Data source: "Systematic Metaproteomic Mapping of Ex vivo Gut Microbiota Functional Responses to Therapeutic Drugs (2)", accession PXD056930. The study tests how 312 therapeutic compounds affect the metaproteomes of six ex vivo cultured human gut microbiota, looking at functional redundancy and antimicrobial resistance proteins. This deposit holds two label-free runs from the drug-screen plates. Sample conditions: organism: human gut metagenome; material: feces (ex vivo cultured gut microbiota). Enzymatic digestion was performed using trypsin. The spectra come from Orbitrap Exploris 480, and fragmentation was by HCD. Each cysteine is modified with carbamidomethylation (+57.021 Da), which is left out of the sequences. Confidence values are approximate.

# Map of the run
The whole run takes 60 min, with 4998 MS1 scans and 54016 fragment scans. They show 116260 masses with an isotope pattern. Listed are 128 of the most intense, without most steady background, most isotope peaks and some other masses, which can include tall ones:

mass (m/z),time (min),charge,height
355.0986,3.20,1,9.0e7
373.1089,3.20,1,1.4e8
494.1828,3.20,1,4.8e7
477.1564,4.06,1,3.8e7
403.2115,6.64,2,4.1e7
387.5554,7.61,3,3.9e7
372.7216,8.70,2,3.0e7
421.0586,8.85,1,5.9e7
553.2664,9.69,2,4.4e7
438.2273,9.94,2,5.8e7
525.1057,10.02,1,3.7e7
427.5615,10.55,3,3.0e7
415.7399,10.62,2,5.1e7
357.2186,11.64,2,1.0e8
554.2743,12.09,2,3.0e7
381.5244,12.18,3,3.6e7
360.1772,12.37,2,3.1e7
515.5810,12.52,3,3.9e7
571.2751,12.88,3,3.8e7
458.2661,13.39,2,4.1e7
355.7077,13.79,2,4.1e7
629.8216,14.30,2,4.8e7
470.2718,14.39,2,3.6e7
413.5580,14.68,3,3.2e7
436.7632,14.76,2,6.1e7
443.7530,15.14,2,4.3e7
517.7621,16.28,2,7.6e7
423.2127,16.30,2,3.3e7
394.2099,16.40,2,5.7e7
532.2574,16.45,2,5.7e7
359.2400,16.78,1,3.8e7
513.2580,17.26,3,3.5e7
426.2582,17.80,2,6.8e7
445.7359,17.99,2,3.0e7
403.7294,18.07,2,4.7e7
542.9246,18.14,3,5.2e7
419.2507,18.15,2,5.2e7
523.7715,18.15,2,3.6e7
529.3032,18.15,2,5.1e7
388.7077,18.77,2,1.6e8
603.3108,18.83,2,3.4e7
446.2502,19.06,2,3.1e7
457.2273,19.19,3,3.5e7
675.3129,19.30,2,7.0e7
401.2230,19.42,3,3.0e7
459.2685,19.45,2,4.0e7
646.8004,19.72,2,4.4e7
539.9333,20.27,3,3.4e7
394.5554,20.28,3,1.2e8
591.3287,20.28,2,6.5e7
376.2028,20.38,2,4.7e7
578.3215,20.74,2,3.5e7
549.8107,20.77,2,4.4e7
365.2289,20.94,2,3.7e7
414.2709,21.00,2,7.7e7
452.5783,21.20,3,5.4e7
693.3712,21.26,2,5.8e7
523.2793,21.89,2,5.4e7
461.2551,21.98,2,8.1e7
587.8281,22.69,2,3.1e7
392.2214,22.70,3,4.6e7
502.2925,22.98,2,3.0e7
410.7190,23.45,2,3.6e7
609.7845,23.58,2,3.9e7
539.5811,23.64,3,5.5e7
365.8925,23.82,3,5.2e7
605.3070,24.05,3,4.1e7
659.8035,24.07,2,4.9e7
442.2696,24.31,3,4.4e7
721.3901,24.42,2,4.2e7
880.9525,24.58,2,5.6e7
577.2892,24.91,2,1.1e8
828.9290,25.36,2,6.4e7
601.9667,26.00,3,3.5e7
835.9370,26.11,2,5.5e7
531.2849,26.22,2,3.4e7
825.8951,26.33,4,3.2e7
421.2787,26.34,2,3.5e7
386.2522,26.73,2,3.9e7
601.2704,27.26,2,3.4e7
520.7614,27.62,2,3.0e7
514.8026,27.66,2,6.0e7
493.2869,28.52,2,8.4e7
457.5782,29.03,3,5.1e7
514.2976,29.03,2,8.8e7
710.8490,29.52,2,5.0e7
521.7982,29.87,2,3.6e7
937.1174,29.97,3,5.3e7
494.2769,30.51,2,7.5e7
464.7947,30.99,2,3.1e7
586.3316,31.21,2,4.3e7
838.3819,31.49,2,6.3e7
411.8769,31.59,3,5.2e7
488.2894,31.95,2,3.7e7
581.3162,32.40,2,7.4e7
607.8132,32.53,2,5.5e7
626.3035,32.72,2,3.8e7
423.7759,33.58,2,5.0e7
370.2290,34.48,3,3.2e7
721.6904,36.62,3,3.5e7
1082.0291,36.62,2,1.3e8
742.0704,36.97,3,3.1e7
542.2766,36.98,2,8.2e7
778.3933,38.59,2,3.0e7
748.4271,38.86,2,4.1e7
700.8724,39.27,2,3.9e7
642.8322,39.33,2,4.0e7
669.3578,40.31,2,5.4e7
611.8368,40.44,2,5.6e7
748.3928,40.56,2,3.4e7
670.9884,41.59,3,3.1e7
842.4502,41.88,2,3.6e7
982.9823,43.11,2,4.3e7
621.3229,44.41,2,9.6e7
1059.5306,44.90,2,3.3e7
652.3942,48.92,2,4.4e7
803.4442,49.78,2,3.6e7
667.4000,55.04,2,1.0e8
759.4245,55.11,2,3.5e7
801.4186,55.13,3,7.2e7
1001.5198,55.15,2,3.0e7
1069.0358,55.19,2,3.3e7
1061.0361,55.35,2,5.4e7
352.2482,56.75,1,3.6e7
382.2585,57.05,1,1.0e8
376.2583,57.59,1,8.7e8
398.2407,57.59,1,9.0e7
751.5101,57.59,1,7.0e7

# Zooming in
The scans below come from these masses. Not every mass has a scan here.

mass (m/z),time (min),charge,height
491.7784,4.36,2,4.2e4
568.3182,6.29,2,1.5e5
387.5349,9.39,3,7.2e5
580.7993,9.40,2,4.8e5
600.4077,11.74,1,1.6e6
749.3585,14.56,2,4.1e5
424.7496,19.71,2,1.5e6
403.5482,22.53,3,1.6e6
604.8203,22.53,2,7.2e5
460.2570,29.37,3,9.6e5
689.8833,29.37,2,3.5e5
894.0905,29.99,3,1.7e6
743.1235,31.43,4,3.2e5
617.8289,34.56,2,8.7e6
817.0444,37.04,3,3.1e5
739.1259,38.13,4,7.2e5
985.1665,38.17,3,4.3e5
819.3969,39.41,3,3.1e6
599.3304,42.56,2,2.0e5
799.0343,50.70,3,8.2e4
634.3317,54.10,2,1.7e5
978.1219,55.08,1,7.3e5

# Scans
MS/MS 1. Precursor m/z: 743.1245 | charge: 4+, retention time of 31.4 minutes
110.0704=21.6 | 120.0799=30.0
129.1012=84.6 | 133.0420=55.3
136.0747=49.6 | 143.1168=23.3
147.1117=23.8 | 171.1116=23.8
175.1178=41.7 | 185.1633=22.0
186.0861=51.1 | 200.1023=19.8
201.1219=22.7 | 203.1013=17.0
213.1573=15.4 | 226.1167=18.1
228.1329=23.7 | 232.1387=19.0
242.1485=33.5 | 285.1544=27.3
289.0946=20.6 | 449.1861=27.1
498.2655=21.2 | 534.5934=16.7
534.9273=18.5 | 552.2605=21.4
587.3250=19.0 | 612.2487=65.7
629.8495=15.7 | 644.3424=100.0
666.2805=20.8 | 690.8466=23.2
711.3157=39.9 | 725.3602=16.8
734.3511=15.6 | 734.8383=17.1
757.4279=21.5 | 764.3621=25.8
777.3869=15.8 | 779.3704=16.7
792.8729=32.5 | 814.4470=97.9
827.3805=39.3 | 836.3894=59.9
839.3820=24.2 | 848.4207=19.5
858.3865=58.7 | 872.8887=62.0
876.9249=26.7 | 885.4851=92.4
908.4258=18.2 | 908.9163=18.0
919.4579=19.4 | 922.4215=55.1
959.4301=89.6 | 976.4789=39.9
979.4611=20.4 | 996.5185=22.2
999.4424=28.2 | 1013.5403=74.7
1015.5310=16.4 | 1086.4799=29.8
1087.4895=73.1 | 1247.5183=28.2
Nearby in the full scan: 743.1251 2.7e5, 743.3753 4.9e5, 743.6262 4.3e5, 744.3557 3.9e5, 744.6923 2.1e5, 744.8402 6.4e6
Peaks accounted for: 175.1178 y1 +R | 587.3250 y5 | 644.3424 y6 +G | 757.4279 y7 +L | 814.4470 y8 +G | 885.4851 y9 +A | 1013.5403 y10 +Q | 876.9249 y16^2+ | 725.3602 y26^4+ | 186.0861 b2 +AN | 285.1544 b3 +V | 690.8466 b12^2+ | 764.3621 b13^2+ +M[Oxidation] | 792.8729 b14^2+ +G | 872.8887 b15^2+ +C | 922.4215 b16^2+ +V | 996.5185 y10-17 | 228.1329 GLG internal | 242.1485 AGL internal | 110.0704 immonium H | 133.0420 immonium C(cam) | 136.0747 immonium Y
Sequence: ANVKPEQVDHVYM[Oxidation]GCVIQAGLGQNVAR (0.99)

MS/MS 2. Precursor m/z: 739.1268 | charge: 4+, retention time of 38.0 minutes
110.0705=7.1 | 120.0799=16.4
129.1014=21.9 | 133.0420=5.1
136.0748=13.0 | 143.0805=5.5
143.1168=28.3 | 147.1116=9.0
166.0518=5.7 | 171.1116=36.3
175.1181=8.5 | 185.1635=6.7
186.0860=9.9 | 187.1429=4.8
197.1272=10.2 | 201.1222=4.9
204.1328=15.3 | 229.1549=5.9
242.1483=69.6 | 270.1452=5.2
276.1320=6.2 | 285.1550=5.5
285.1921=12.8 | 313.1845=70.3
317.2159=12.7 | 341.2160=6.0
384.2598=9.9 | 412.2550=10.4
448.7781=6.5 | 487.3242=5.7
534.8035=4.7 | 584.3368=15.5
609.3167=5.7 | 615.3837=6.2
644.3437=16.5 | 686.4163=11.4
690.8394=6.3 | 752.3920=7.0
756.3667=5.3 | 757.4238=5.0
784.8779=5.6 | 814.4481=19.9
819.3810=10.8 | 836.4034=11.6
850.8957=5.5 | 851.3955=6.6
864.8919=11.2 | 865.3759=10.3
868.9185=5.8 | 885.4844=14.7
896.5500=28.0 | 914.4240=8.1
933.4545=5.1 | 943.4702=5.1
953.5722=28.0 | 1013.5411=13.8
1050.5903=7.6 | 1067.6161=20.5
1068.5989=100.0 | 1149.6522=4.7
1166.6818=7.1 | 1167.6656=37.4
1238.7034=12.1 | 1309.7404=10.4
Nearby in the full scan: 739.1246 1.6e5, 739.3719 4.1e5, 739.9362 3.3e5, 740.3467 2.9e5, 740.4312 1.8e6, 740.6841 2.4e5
Against scan 1, the neutral mass is about 15.99 Da lighter. Shared peaks include that scan's b3, b12^2+, y1, y6, y7, y8, y9 and y10. Shifted by that mass, divided by the ion's charge: that scan's b13^2+ to 756.3667, b14^2+ to 784.8779, b15^2+ to 864.8919, b16^2+ to 914.4240, y16^2+ to 868.9185.
Peaks accounted for: 175.1181 y1 +R | 644.3437 y6 | 757.4238 y7 +L | 814.4481 y8 +G | 885.4844 y9 +A | 1013.5411 y10 +Q | 868.9185 y16^2+ | 186.0860 b2 +AN | 285.1550 b3 +V | 609.3167 b11^2+ | 690.8394 b12^2+ +Y | 756.3667 b13^2+ +M | 784.8779 b14^2+ +G | 864.8919 b15^2+ +C | 914.4240 b16^2+ +V | 110.0705 immonium H | 133.0420 immonium C(cam) | 136.0748 immonium Y
Sequence: ANVKPEQVDHVYMGCVIQAGLGQNVAR (0.99)

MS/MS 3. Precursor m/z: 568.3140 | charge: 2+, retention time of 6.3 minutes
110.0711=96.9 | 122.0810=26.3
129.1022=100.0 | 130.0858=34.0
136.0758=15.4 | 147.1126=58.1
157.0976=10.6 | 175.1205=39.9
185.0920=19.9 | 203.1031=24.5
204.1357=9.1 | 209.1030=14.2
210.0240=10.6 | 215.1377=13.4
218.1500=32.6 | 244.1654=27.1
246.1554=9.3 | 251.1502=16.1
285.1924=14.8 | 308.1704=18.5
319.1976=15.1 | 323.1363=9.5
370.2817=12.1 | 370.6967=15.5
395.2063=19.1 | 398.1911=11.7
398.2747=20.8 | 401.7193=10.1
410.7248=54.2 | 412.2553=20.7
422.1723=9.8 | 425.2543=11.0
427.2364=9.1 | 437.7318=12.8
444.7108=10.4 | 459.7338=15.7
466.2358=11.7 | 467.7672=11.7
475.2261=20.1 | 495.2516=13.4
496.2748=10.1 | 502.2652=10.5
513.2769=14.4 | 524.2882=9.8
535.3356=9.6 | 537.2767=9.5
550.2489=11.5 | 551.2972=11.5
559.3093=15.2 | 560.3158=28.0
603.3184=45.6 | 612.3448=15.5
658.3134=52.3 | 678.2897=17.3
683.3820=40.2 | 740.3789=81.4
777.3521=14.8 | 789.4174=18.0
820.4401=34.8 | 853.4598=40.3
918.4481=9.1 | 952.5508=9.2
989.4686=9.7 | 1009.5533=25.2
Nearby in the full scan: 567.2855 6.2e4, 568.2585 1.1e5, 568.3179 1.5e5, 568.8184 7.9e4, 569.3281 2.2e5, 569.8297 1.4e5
Peaks accounted for: 147.1126 y1 +K | 218.1500 y2 +A | 319.1976 y3 +T | 513.2769 y5 +GH | 612.3448 y6 +V | 683.3820 y7 +A | 820.4401 y8 +H | 410.7248 y8^2+ | 203.1031 b2 +TT | 524.2882 b5 +IHA | 129.1022 y1-18 | 130.0858 y1-17 | 401.7193 y8-18^2+ | 185.0920 b2-18 | 559.3093 precursor-18^2+ | 308.1704 HAV internal | 395.2063 VGHT internal | 110.0711 immonium H
Sequence: TTIHAVGHTAK (0.99)

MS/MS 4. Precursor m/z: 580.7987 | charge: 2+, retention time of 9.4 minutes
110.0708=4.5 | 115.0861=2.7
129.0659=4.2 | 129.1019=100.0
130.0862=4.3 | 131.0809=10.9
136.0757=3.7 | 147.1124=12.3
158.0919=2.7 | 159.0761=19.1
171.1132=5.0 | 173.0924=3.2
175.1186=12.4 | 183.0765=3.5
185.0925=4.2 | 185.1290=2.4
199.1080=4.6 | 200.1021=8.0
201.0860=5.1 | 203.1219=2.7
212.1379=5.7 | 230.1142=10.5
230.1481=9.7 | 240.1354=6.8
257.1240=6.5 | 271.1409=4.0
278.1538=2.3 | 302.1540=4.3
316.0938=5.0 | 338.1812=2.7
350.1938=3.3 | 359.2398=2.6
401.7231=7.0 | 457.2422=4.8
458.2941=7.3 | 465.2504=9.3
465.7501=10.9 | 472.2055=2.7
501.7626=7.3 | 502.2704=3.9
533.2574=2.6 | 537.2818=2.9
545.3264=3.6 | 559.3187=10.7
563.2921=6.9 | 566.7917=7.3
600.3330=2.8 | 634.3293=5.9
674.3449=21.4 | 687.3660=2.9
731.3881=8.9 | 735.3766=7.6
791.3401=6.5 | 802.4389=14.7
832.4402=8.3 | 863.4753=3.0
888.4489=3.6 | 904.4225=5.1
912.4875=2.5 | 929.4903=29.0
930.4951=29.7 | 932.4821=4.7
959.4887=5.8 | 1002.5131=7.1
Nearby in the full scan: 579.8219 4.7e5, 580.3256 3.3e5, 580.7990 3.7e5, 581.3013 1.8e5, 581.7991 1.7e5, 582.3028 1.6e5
Peaks accounted for: 175.1186 y1 +R | 359.2398 y3 +IA | 559.3187 y5 +AE | 674.3449 y6 +D | 802.4389 y7 +K | 401.7231 y7^2+ | 1002.5131 y9 +AE | 501.7626 y9^2+ | 537.2818 y10^2+ +A | 159.0761 b2 +SA | 230.1142 b3 +A | 158.0919 y1-17 | 457.2422 y8-18^2+ | 131.0809 a2
Sequence: SAAEKDAEIAR (0.99)

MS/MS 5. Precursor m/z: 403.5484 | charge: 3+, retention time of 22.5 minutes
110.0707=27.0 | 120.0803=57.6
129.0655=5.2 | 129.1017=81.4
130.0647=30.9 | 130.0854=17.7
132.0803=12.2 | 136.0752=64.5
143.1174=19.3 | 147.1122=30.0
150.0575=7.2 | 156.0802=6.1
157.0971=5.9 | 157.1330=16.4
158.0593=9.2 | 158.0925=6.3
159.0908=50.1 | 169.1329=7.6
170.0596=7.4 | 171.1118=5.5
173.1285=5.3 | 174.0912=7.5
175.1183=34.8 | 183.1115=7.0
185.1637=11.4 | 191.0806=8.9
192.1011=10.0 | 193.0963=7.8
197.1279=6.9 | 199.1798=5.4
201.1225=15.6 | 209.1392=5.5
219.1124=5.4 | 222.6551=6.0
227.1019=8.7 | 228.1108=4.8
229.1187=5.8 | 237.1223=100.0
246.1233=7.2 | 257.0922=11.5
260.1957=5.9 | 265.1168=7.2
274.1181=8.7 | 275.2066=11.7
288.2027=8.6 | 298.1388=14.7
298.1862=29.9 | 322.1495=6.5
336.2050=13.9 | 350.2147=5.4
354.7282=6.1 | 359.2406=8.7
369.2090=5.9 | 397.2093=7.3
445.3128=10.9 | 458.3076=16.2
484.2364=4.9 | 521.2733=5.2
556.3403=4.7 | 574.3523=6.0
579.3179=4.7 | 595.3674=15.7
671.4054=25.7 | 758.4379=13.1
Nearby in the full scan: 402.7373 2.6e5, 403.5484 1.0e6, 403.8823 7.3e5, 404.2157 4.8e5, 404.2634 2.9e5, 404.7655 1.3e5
Peaks accounted for: 147.1122 y1 +K | 275.2066 y2 +K | 445.3128 y4 +AV | 574.3523 y5 +E | 671.4054 y6 +P | 336.2050 y6^2+ | 758.4379 y7 +S | 265.1168 b2 +TY | 129.1017 y1-18 | 130.0854 y1-17 | 556.3403 y5-18 | 237.1223 a2 | 298.1388 PEA internal | 397.2093 PEAV internal | 136.0752 immonium Y | 159.0908 immonium W
Sequence: TYWSPEAVKK (0.99)

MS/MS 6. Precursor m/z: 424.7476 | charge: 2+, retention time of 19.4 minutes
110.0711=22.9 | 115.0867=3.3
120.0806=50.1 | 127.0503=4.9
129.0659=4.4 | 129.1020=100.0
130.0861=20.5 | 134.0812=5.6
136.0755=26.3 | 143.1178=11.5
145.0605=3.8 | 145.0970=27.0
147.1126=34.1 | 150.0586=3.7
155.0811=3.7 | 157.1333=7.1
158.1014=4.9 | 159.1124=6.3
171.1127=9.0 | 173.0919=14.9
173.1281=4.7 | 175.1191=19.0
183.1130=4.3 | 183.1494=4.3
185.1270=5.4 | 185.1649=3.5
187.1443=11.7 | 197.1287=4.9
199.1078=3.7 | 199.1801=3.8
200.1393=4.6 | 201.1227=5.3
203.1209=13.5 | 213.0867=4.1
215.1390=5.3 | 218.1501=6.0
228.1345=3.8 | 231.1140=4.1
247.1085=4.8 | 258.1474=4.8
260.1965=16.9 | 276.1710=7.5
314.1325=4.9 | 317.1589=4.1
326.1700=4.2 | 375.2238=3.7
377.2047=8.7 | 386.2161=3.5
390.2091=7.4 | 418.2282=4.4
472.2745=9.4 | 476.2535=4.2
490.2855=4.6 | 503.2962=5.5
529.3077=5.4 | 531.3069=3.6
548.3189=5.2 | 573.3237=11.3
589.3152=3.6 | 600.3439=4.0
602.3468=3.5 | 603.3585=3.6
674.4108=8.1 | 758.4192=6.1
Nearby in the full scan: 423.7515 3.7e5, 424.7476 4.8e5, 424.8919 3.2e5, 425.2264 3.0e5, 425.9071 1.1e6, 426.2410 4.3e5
Peaks accounted for: 147.1126 y1 +K | 260.1965 y2 +L | 375.2238 y3 +D | 472.2745 y4 +P | 573.3237 y5 +T | 276.1710 b2 +FK | 129.1020 y1-18 | 130.0861 y1-17 | 314.1325 TPD internal | 326.1700 PDL internal | 120.0806 immonium F
Sequence: FKTPDLK (0.75)

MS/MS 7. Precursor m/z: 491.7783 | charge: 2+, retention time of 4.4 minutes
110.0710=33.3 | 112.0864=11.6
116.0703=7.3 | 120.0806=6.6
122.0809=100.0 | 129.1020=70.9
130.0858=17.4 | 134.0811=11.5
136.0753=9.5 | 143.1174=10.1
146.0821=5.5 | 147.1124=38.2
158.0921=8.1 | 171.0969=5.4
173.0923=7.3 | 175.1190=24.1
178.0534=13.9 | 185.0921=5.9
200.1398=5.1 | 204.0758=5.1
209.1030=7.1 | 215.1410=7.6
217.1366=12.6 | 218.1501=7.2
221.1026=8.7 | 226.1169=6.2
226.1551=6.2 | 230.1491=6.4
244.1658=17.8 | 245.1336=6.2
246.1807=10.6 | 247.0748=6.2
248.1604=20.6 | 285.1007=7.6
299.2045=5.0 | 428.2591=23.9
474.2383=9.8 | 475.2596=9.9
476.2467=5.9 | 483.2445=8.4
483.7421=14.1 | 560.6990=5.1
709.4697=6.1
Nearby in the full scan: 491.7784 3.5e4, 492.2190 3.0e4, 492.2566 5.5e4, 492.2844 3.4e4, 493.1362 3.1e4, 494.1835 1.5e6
Peaks accounted for: nothing assigned
Sequence: no confident match

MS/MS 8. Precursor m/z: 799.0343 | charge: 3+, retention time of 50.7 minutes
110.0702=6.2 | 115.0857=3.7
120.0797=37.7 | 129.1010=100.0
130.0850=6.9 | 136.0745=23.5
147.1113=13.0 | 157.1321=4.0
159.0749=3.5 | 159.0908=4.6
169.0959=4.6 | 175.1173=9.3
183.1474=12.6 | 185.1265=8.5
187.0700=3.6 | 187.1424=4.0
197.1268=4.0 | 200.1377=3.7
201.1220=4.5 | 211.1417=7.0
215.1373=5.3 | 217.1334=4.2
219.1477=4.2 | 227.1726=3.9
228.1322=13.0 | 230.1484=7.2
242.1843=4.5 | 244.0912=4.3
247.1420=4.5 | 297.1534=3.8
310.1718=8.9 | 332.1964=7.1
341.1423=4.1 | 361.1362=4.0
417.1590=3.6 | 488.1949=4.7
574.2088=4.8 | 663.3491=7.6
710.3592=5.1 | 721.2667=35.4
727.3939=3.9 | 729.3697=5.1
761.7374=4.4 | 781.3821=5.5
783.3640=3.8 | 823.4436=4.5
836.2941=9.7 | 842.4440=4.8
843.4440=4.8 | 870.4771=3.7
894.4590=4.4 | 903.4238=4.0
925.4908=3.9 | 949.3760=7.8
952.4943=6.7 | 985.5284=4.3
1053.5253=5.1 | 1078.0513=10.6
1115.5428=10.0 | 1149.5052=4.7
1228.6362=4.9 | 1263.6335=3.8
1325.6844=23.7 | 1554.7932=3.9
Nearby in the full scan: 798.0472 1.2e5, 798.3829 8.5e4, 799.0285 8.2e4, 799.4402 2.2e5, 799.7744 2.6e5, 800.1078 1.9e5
Peaks accounted for: 175.1173 y1 +R | 721.2667 y5 | 361.1362 y5^2+ | 836.2941 y6 +D | 949.3760 y7 +L | 1149.5052 y9 +SI | 185.1265 b2 +LA | 332.1964 b3 +F | 842.4440 b8 | 157.1321 a2 | 341.1423 PEN internal | 120.0797 immonium F | 843.4440 b8 isotope
Sequence: LAFVAPENPCFSILDPECCR (0.90)
Probably mixed in: IKADTEALTKPLYELSAELYK, charge 3, m/z 799.44; its peaks: 147.1113 y1 | 242.1843 b2 | 310.1718 y2 | 729.3697 b7 | 823.4436 y7 | 952.4943 y8 | 1228.6362 y10 | 1325.6844 y11

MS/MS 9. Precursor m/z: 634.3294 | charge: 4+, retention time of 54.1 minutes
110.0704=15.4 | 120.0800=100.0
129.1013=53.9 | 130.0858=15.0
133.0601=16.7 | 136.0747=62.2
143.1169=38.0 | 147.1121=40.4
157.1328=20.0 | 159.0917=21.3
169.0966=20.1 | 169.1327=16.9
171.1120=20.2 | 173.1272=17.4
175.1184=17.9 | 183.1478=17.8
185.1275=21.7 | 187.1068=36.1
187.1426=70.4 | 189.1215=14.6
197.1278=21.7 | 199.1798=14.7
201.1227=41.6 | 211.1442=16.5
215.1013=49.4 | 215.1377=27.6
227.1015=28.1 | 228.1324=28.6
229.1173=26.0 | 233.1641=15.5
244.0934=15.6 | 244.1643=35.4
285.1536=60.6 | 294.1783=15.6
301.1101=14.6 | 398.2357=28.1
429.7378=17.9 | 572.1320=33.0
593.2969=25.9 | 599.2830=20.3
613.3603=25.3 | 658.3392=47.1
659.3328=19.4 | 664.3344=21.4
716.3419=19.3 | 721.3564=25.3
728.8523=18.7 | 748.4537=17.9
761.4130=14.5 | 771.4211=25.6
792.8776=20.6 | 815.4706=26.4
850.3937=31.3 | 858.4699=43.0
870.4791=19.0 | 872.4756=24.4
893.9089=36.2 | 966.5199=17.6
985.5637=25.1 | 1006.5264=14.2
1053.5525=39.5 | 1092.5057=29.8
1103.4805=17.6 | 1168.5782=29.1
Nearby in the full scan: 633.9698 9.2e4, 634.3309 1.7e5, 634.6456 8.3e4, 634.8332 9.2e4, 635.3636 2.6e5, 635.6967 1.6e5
Peaks accounted for: 147.1121 y1 +K | 761.4130 y6 | 858.4699 y7 +P | 429.7378 y7^2+ | 1092.5057 b9 | 716.3419 b12^2+ +PEI | 129.1013 y1-18 | 130.0858 y1-17 | 110.0704 immonium H | 159.0917 immonium W
Sequence: KAHPDWDIEPEIMIPLVCEIK isolated at M+1 (0.90)

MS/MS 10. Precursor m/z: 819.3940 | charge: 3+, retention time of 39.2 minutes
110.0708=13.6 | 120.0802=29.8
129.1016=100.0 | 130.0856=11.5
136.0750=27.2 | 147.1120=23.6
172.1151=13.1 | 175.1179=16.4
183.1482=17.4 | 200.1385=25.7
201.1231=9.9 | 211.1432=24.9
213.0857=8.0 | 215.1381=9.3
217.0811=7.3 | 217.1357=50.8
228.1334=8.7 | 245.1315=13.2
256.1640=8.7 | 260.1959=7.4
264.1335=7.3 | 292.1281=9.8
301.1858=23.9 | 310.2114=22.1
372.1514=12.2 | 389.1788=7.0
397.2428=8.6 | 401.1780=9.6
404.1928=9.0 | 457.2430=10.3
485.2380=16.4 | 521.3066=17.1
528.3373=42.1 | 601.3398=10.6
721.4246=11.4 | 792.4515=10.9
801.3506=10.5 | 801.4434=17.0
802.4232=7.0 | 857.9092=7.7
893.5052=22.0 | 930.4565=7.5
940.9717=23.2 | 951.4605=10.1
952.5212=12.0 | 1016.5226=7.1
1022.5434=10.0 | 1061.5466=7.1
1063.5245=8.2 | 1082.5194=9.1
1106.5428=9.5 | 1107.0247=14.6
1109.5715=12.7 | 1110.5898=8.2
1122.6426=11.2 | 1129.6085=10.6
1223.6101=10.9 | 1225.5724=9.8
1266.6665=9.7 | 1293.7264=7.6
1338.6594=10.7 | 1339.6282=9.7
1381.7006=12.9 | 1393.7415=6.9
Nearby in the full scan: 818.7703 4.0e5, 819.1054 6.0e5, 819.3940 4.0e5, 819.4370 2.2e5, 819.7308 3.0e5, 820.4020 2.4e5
Peaks accounted for: 175.1179 y1 +R | 1129.6085 y10 | 1266.6665 y11 +H | 1381.7006 y12 +D | 940.9717 y17^2+ | 1106.5428 y20^2+ +SED | 245.1315 b2 +ML | 217.1357 a2 | 110.0708 immonium H
Sequence: MLSEDPTMAVDHDAVLNETVIR (0.90)

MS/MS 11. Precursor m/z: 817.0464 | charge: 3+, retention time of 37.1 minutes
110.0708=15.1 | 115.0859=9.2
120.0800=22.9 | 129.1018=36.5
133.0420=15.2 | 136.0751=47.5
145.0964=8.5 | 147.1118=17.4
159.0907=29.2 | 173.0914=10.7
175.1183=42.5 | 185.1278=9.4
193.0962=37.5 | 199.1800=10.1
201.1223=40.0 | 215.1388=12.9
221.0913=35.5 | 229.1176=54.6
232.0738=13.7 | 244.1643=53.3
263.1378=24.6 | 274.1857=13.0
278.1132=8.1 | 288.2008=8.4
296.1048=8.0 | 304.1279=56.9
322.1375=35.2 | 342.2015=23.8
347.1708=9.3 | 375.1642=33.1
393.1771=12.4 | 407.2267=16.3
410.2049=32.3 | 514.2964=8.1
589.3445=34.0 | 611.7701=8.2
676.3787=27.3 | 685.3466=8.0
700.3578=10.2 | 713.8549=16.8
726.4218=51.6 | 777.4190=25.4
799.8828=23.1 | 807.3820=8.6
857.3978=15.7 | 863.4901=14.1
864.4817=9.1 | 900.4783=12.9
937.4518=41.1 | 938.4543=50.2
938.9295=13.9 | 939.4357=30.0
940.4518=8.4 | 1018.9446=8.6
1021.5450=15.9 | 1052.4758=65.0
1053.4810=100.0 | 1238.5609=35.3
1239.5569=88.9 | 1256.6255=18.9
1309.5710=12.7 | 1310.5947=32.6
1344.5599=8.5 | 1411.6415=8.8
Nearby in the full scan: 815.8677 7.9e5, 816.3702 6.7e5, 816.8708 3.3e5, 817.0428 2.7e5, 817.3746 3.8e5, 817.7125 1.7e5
Peaks accounted for: 175.1183 y1 +R | 288.2008 y2 +L | 726.4218 y6 | 863.4901 y7 +H | 1021.5450 y9 +GT | 685.3466 y12^2+ +SNF | 713.8549 y13^2+ +G | 799.8828 y15^2+ +GN[Deamidated] | 857.3978 y16^2+ +D | 938.9295 y17^2+ +Y | 1018.9446 y18^2+ +C | 229.1176 b2 +DL | 342.2015 b3 +I | 201.1223 a2 | 110.0708 immonium H | 120.0800 immonium F | 133.0420 immonium C(cam) | 136.0751 immonium Y | 939.4357 y17^2+ isotope
Sequence: DLIACYDGN[Deamidated]GSNFGTHPQNVLR (0.95)

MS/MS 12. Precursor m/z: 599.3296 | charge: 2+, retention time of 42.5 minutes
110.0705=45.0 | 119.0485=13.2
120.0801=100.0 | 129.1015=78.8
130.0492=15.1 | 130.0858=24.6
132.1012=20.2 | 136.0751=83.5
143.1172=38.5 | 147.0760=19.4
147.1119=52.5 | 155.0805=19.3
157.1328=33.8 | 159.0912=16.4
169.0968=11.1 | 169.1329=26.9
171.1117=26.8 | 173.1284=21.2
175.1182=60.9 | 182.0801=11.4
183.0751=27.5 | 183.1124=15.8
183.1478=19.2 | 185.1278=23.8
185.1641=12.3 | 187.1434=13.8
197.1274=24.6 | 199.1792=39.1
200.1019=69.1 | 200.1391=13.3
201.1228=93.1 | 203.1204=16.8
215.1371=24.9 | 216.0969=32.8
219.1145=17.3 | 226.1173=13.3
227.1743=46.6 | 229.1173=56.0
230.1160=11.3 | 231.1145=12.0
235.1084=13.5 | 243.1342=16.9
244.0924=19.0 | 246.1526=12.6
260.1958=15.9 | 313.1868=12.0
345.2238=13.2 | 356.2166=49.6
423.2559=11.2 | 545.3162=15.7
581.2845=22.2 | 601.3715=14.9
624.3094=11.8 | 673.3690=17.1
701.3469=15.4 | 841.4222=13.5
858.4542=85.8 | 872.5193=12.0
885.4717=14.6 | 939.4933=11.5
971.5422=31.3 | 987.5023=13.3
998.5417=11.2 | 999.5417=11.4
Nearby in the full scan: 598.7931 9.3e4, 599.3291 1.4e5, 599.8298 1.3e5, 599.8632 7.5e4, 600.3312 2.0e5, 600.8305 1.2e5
Peaks accounted for: 147.1119 y1 +K | 260.1958 y2 +I | 423.2559 y3 +Y | 701.3469 y5 +YD | 885.4717 y7 +AI | 998.5417 y8 +L | 200.1019 b2 +AQ | 313.1868 b3 +L | 129.1015 y1-18 | 130.0858 y1-17 | 183.0751 b2-17 | 136.0751 immonium Y | 999.5417 y8 isotope
Sequence: AQLAIYDYIK (0.99)

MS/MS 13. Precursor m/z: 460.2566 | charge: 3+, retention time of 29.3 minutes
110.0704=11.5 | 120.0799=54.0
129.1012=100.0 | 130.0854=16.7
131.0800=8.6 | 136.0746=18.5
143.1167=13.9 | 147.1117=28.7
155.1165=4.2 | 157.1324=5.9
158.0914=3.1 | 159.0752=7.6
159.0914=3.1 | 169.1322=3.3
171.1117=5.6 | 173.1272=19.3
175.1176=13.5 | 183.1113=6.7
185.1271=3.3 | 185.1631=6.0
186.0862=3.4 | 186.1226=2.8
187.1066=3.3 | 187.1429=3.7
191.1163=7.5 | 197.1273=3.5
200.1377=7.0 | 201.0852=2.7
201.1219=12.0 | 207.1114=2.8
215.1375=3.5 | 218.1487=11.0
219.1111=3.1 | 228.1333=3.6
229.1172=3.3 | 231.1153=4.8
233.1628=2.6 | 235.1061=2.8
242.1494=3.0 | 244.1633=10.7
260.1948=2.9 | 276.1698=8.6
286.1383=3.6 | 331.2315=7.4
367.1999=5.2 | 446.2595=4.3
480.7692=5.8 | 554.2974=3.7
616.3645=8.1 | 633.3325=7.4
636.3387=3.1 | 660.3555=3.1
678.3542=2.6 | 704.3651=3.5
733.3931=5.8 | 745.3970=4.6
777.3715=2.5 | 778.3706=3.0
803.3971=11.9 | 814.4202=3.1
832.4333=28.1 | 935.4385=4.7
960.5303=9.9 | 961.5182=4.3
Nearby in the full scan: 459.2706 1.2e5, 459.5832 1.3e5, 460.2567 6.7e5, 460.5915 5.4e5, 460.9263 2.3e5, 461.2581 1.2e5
Peaks accounted for: 147.1117 y1 +K | 218.1487 y2 +A | 331.2315 y3 +L | 446.2595 y4 +D | 616.3645 y6 +GL | 745.3970 y7 +E | 832.4333 y8 +S | 960.5303 y9 +K | 480.7692 y9^2+ | 554.2974 y10^2+ +F | 633.3325 y12^2+ +SA | 201.1219 b2 +LS | 129.1012 y1-18 | 130.0854 y1-17 | 200.1377 y2-18 | 814.4202 y8-18 | 183.1113 b2-18 | 803.3971 b8-17 | 173.1272 a2 | 244.1633 a3 | 131.0800 SA-28 internal | 143.1167 GL-28 internal | 157.1324 LA-28 internal | 159.0752 SA internal | 171.1117 GL internal | 185.1271 LA internal | 191.1163 AF-28 internal | 219.1111 AF internal | 229.1172 LD internal | 276.1698 FK internal | 286.1383 GLD internal | 120.0799 immonium F
Sequence: LSAFKSEGLDLAK (0.99)

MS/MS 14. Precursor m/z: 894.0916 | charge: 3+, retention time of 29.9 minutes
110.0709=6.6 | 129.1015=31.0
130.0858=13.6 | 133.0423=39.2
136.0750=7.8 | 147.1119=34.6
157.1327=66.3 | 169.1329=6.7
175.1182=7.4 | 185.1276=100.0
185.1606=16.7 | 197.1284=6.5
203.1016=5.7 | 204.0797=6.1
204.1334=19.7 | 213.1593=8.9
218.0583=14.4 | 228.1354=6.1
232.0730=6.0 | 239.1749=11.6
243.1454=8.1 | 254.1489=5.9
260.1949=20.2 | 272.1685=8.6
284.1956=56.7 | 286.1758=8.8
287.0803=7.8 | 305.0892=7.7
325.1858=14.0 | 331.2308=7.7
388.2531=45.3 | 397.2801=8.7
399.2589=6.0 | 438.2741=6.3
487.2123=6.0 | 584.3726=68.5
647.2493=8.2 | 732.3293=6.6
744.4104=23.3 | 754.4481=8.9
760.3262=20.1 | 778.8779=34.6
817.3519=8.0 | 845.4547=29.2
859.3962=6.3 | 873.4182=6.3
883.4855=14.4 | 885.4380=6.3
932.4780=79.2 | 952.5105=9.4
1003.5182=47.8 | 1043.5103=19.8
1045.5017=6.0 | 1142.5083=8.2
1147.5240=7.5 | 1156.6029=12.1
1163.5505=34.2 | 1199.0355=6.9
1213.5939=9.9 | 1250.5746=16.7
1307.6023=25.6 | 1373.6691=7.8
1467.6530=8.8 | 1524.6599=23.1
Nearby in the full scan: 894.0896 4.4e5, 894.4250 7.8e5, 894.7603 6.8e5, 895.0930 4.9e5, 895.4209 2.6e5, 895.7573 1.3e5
Peaks accounted for: 147.1119 y1 +K | 260.1949 y2 +I | 331.2308 y3 +A | 388.2531 y4 +G | 584.3726 y6 +PV | 744.4104 y7 +C | 845.4547 y8 +T | 932.4780 y9 +S | 1003.5182 y10 +A | 1163.5505 y11 +C | 1250.5746 y12 +S | 1307.6023 y13 +G | 1467.6530 y14 +C | 1524.6599 y15 +G | 1142.5083 y21^2+ | 1199.0355 y22^2+ +I | 185.1276 b2 +AL | 284.1956 b3 +V | 397.2801 b4 +I | 754.4481 b7 +NKD | 883.4855 b8 +E | 1043.5103 b9 +C | 1156.6029 b10 +I | 1373.6691 b12 +GC | 129.1015 y1-18 | 130.0858 y1-17 | 157.1327 a2 | 169.1329 PV-28 internal | 197.1284 PV internal | 204.0797 CA-28 internal | 213.1593 LV internal | 218.0583 GC internal | 228.1354 IN internal | 232.0730 CA internal | 243.1454 NK internal | 254.1489 PVG internal | 287.0803 CGS-18 internal | 305.0892 CGS internal | 325.1858 PVGA internal | 487.2123 NKDE internal | 133.0423 immonium C(cam)
Sequence: ALVINKDECIGCGSCASTCPVGAIK (0.99)

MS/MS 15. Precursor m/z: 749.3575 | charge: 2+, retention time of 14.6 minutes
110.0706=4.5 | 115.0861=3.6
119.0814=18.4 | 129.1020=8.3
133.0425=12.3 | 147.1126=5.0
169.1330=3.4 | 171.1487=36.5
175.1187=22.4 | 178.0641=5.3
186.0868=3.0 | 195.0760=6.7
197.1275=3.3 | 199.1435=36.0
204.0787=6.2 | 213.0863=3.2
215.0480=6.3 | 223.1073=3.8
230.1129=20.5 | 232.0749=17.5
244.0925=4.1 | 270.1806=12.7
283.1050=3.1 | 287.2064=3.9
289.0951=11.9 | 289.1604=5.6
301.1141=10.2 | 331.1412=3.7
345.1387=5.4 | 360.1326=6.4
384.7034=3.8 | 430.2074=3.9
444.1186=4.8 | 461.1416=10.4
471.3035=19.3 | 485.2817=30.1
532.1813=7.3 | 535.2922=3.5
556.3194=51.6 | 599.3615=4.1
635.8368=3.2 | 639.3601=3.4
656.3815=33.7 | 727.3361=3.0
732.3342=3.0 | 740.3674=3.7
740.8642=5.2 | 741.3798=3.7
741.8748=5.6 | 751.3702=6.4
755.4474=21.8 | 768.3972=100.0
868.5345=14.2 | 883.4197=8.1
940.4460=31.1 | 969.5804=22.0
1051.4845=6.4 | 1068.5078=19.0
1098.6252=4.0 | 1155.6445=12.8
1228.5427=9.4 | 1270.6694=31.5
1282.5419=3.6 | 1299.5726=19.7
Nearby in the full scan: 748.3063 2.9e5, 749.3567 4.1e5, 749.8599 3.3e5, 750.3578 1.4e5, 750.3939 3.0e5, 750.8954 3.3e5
Peaks accounted for: 175.1187 y1 +R | 289.1604 y2 +N | 485.2817 y4 +PV | 556.3194 y5 +A | 768.3972 y7 +PD | 384.7034 y7^2+ | 883.4197 y8 +D | 940.4460 y9 +G | 1068.5078 y10 +Q | 1228.5427 y11 +C | 1299.5726 y12 +A | 199.1435 b2 +VV | 270.1806 b3 +A | 430.2074 b4 +C | 751.3702 y7-17 | 1051.4845 y10-17 | 1282.5419 y12-17 | 171.1487 a2 | 169.1330 PV-28 internal | 186.0868 QG internal | 197.1275 PV internal | 204.0787 AC-28 internal | 213.0863 DP internal | 232.0749 AC internal | 289.0951 CQ internal | 301.1141 QGD internal | 331.1412 VAC internal | 360.1326 ACQ internal | 461.1416 CQGD internal | 133.0425 immonium C(cam)
Sequence: VVACQGDPDAPVNR (0.99)

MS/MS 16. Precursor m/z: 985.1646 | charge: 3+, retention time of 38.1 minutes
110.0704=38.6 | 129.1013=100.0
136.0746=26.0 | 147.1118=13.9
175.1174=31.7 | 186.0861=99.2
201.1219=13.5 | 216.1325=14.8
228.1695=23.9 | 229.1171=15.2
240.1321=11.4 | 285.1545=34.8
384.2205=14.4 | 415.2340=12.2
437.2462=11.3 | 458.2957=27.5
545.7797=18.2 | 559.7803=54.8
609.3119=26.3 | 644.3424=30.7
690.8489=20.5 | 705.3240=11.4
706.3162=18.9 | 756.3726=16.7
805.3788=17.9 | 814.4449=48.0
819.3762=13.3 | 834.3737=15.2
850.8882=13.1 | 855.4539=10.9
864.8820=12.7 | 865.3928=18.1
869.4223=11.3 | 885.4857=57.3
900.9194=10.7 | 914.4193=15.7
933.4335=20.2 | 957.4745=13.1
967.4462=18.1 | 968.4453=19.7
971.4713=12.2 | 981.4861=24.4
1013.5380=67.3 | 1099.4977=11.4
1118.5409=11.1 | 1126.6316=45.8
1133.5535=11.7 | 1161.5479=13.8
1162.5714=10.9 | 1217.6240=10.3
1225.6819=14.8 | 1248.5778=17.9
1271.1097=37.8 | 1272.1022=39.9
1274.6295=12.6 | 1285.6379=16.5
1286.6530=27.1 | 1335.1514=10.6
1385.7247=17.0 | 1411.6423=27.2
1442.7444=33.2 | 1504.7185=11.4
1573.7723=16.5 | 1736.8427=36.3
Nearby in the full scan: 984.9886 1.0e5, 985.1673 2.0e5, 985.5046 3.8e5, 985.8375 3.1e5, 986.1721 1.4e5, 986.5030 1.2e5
The same neutral mass as scan 2, at another charge and at about the same time. Recurring here: scan 2's b13^2+, b15^2+, b16^2+, y1, y6, y8, y9 and y10.
Peaks accounted for: 175.1174 y1 +R | 644.3424 y6 | 814.4449 y8 +GL | 885.4857 y9 +A | 1013.5380 y10 +Q | 1126.6316 y11 +I | 1225.6819 y12 +V | 1385.7247 y13 +C | 1442.7444 y14 +G | 1573.7723 y15 +M | 1736.8427 y16 +Y | 1271.1097 y23^2+ | 1335.1514 y24^2+ +K | 186.0861 b2 +AN | 285.1545 b3 +V | 981.4861 b9 | 1118.5409 b10 +H | 559.7803 b10^2+ | 1217.6240 b11 +V | 609.3119 b11^2+ | 690.8489 b12^2+ +Y | 756.3726 b13^2+ +M | 864.8820 b15^2+ +GC | 914.4193 b16^2+ +V | 228.1695 VK internal | 110.0704 immonium H | 136.0746 immonium Y
Sequence: ANVKPEQVDHVYMGCVIQAGLGQNVAR (0.99)

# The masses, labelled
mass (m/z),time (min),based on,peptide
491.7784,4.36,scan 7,no label
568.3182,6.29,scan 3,TTIHAVGHTAK
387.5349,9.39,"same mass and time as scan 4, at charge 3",SAAEKDAEIAR
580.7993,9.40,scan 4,SAAEKDAEIAR
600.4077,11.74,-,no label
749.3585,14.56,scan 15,VVACQGDPDAPVNR
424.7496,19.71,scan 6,FKTPDLK (uncertain)
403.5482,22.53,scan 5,TYWSPEAVKK
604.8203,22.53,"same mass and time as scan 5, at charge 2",TYWSPEAVKK
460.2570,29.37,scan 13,LSAFKSEGLDLAK
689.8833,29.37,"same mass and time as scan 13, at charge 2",LSAFKSEGLDLAK
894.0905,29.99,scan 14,ALVINKDECIGCGSCASTCPVGAIK
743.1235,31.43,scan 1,ANVKPEQVDHVYM[Oxidation]GCVIQAGLGQNVAR
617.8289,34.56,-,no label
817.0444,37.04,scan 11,DLIACYDGN[Deamidated]GSNFGTHPQNVLR
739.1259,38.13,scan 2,ANVKPEQVDHVYMGCVIQAGLGQNVAR
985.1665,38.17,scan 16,ANVKPEQVDHVYMGCVIQAGLGQNVAR
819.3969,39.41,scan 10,MLSEDPTMAVDHDAVLNETVIR
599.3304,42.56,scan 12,AQLAIYDYIK
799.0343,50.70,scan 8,LAFVAPENPCFSILDPECCR
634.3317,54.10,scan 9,KAHPDWDIEPEIMIPLVCEIK isolated at M+1
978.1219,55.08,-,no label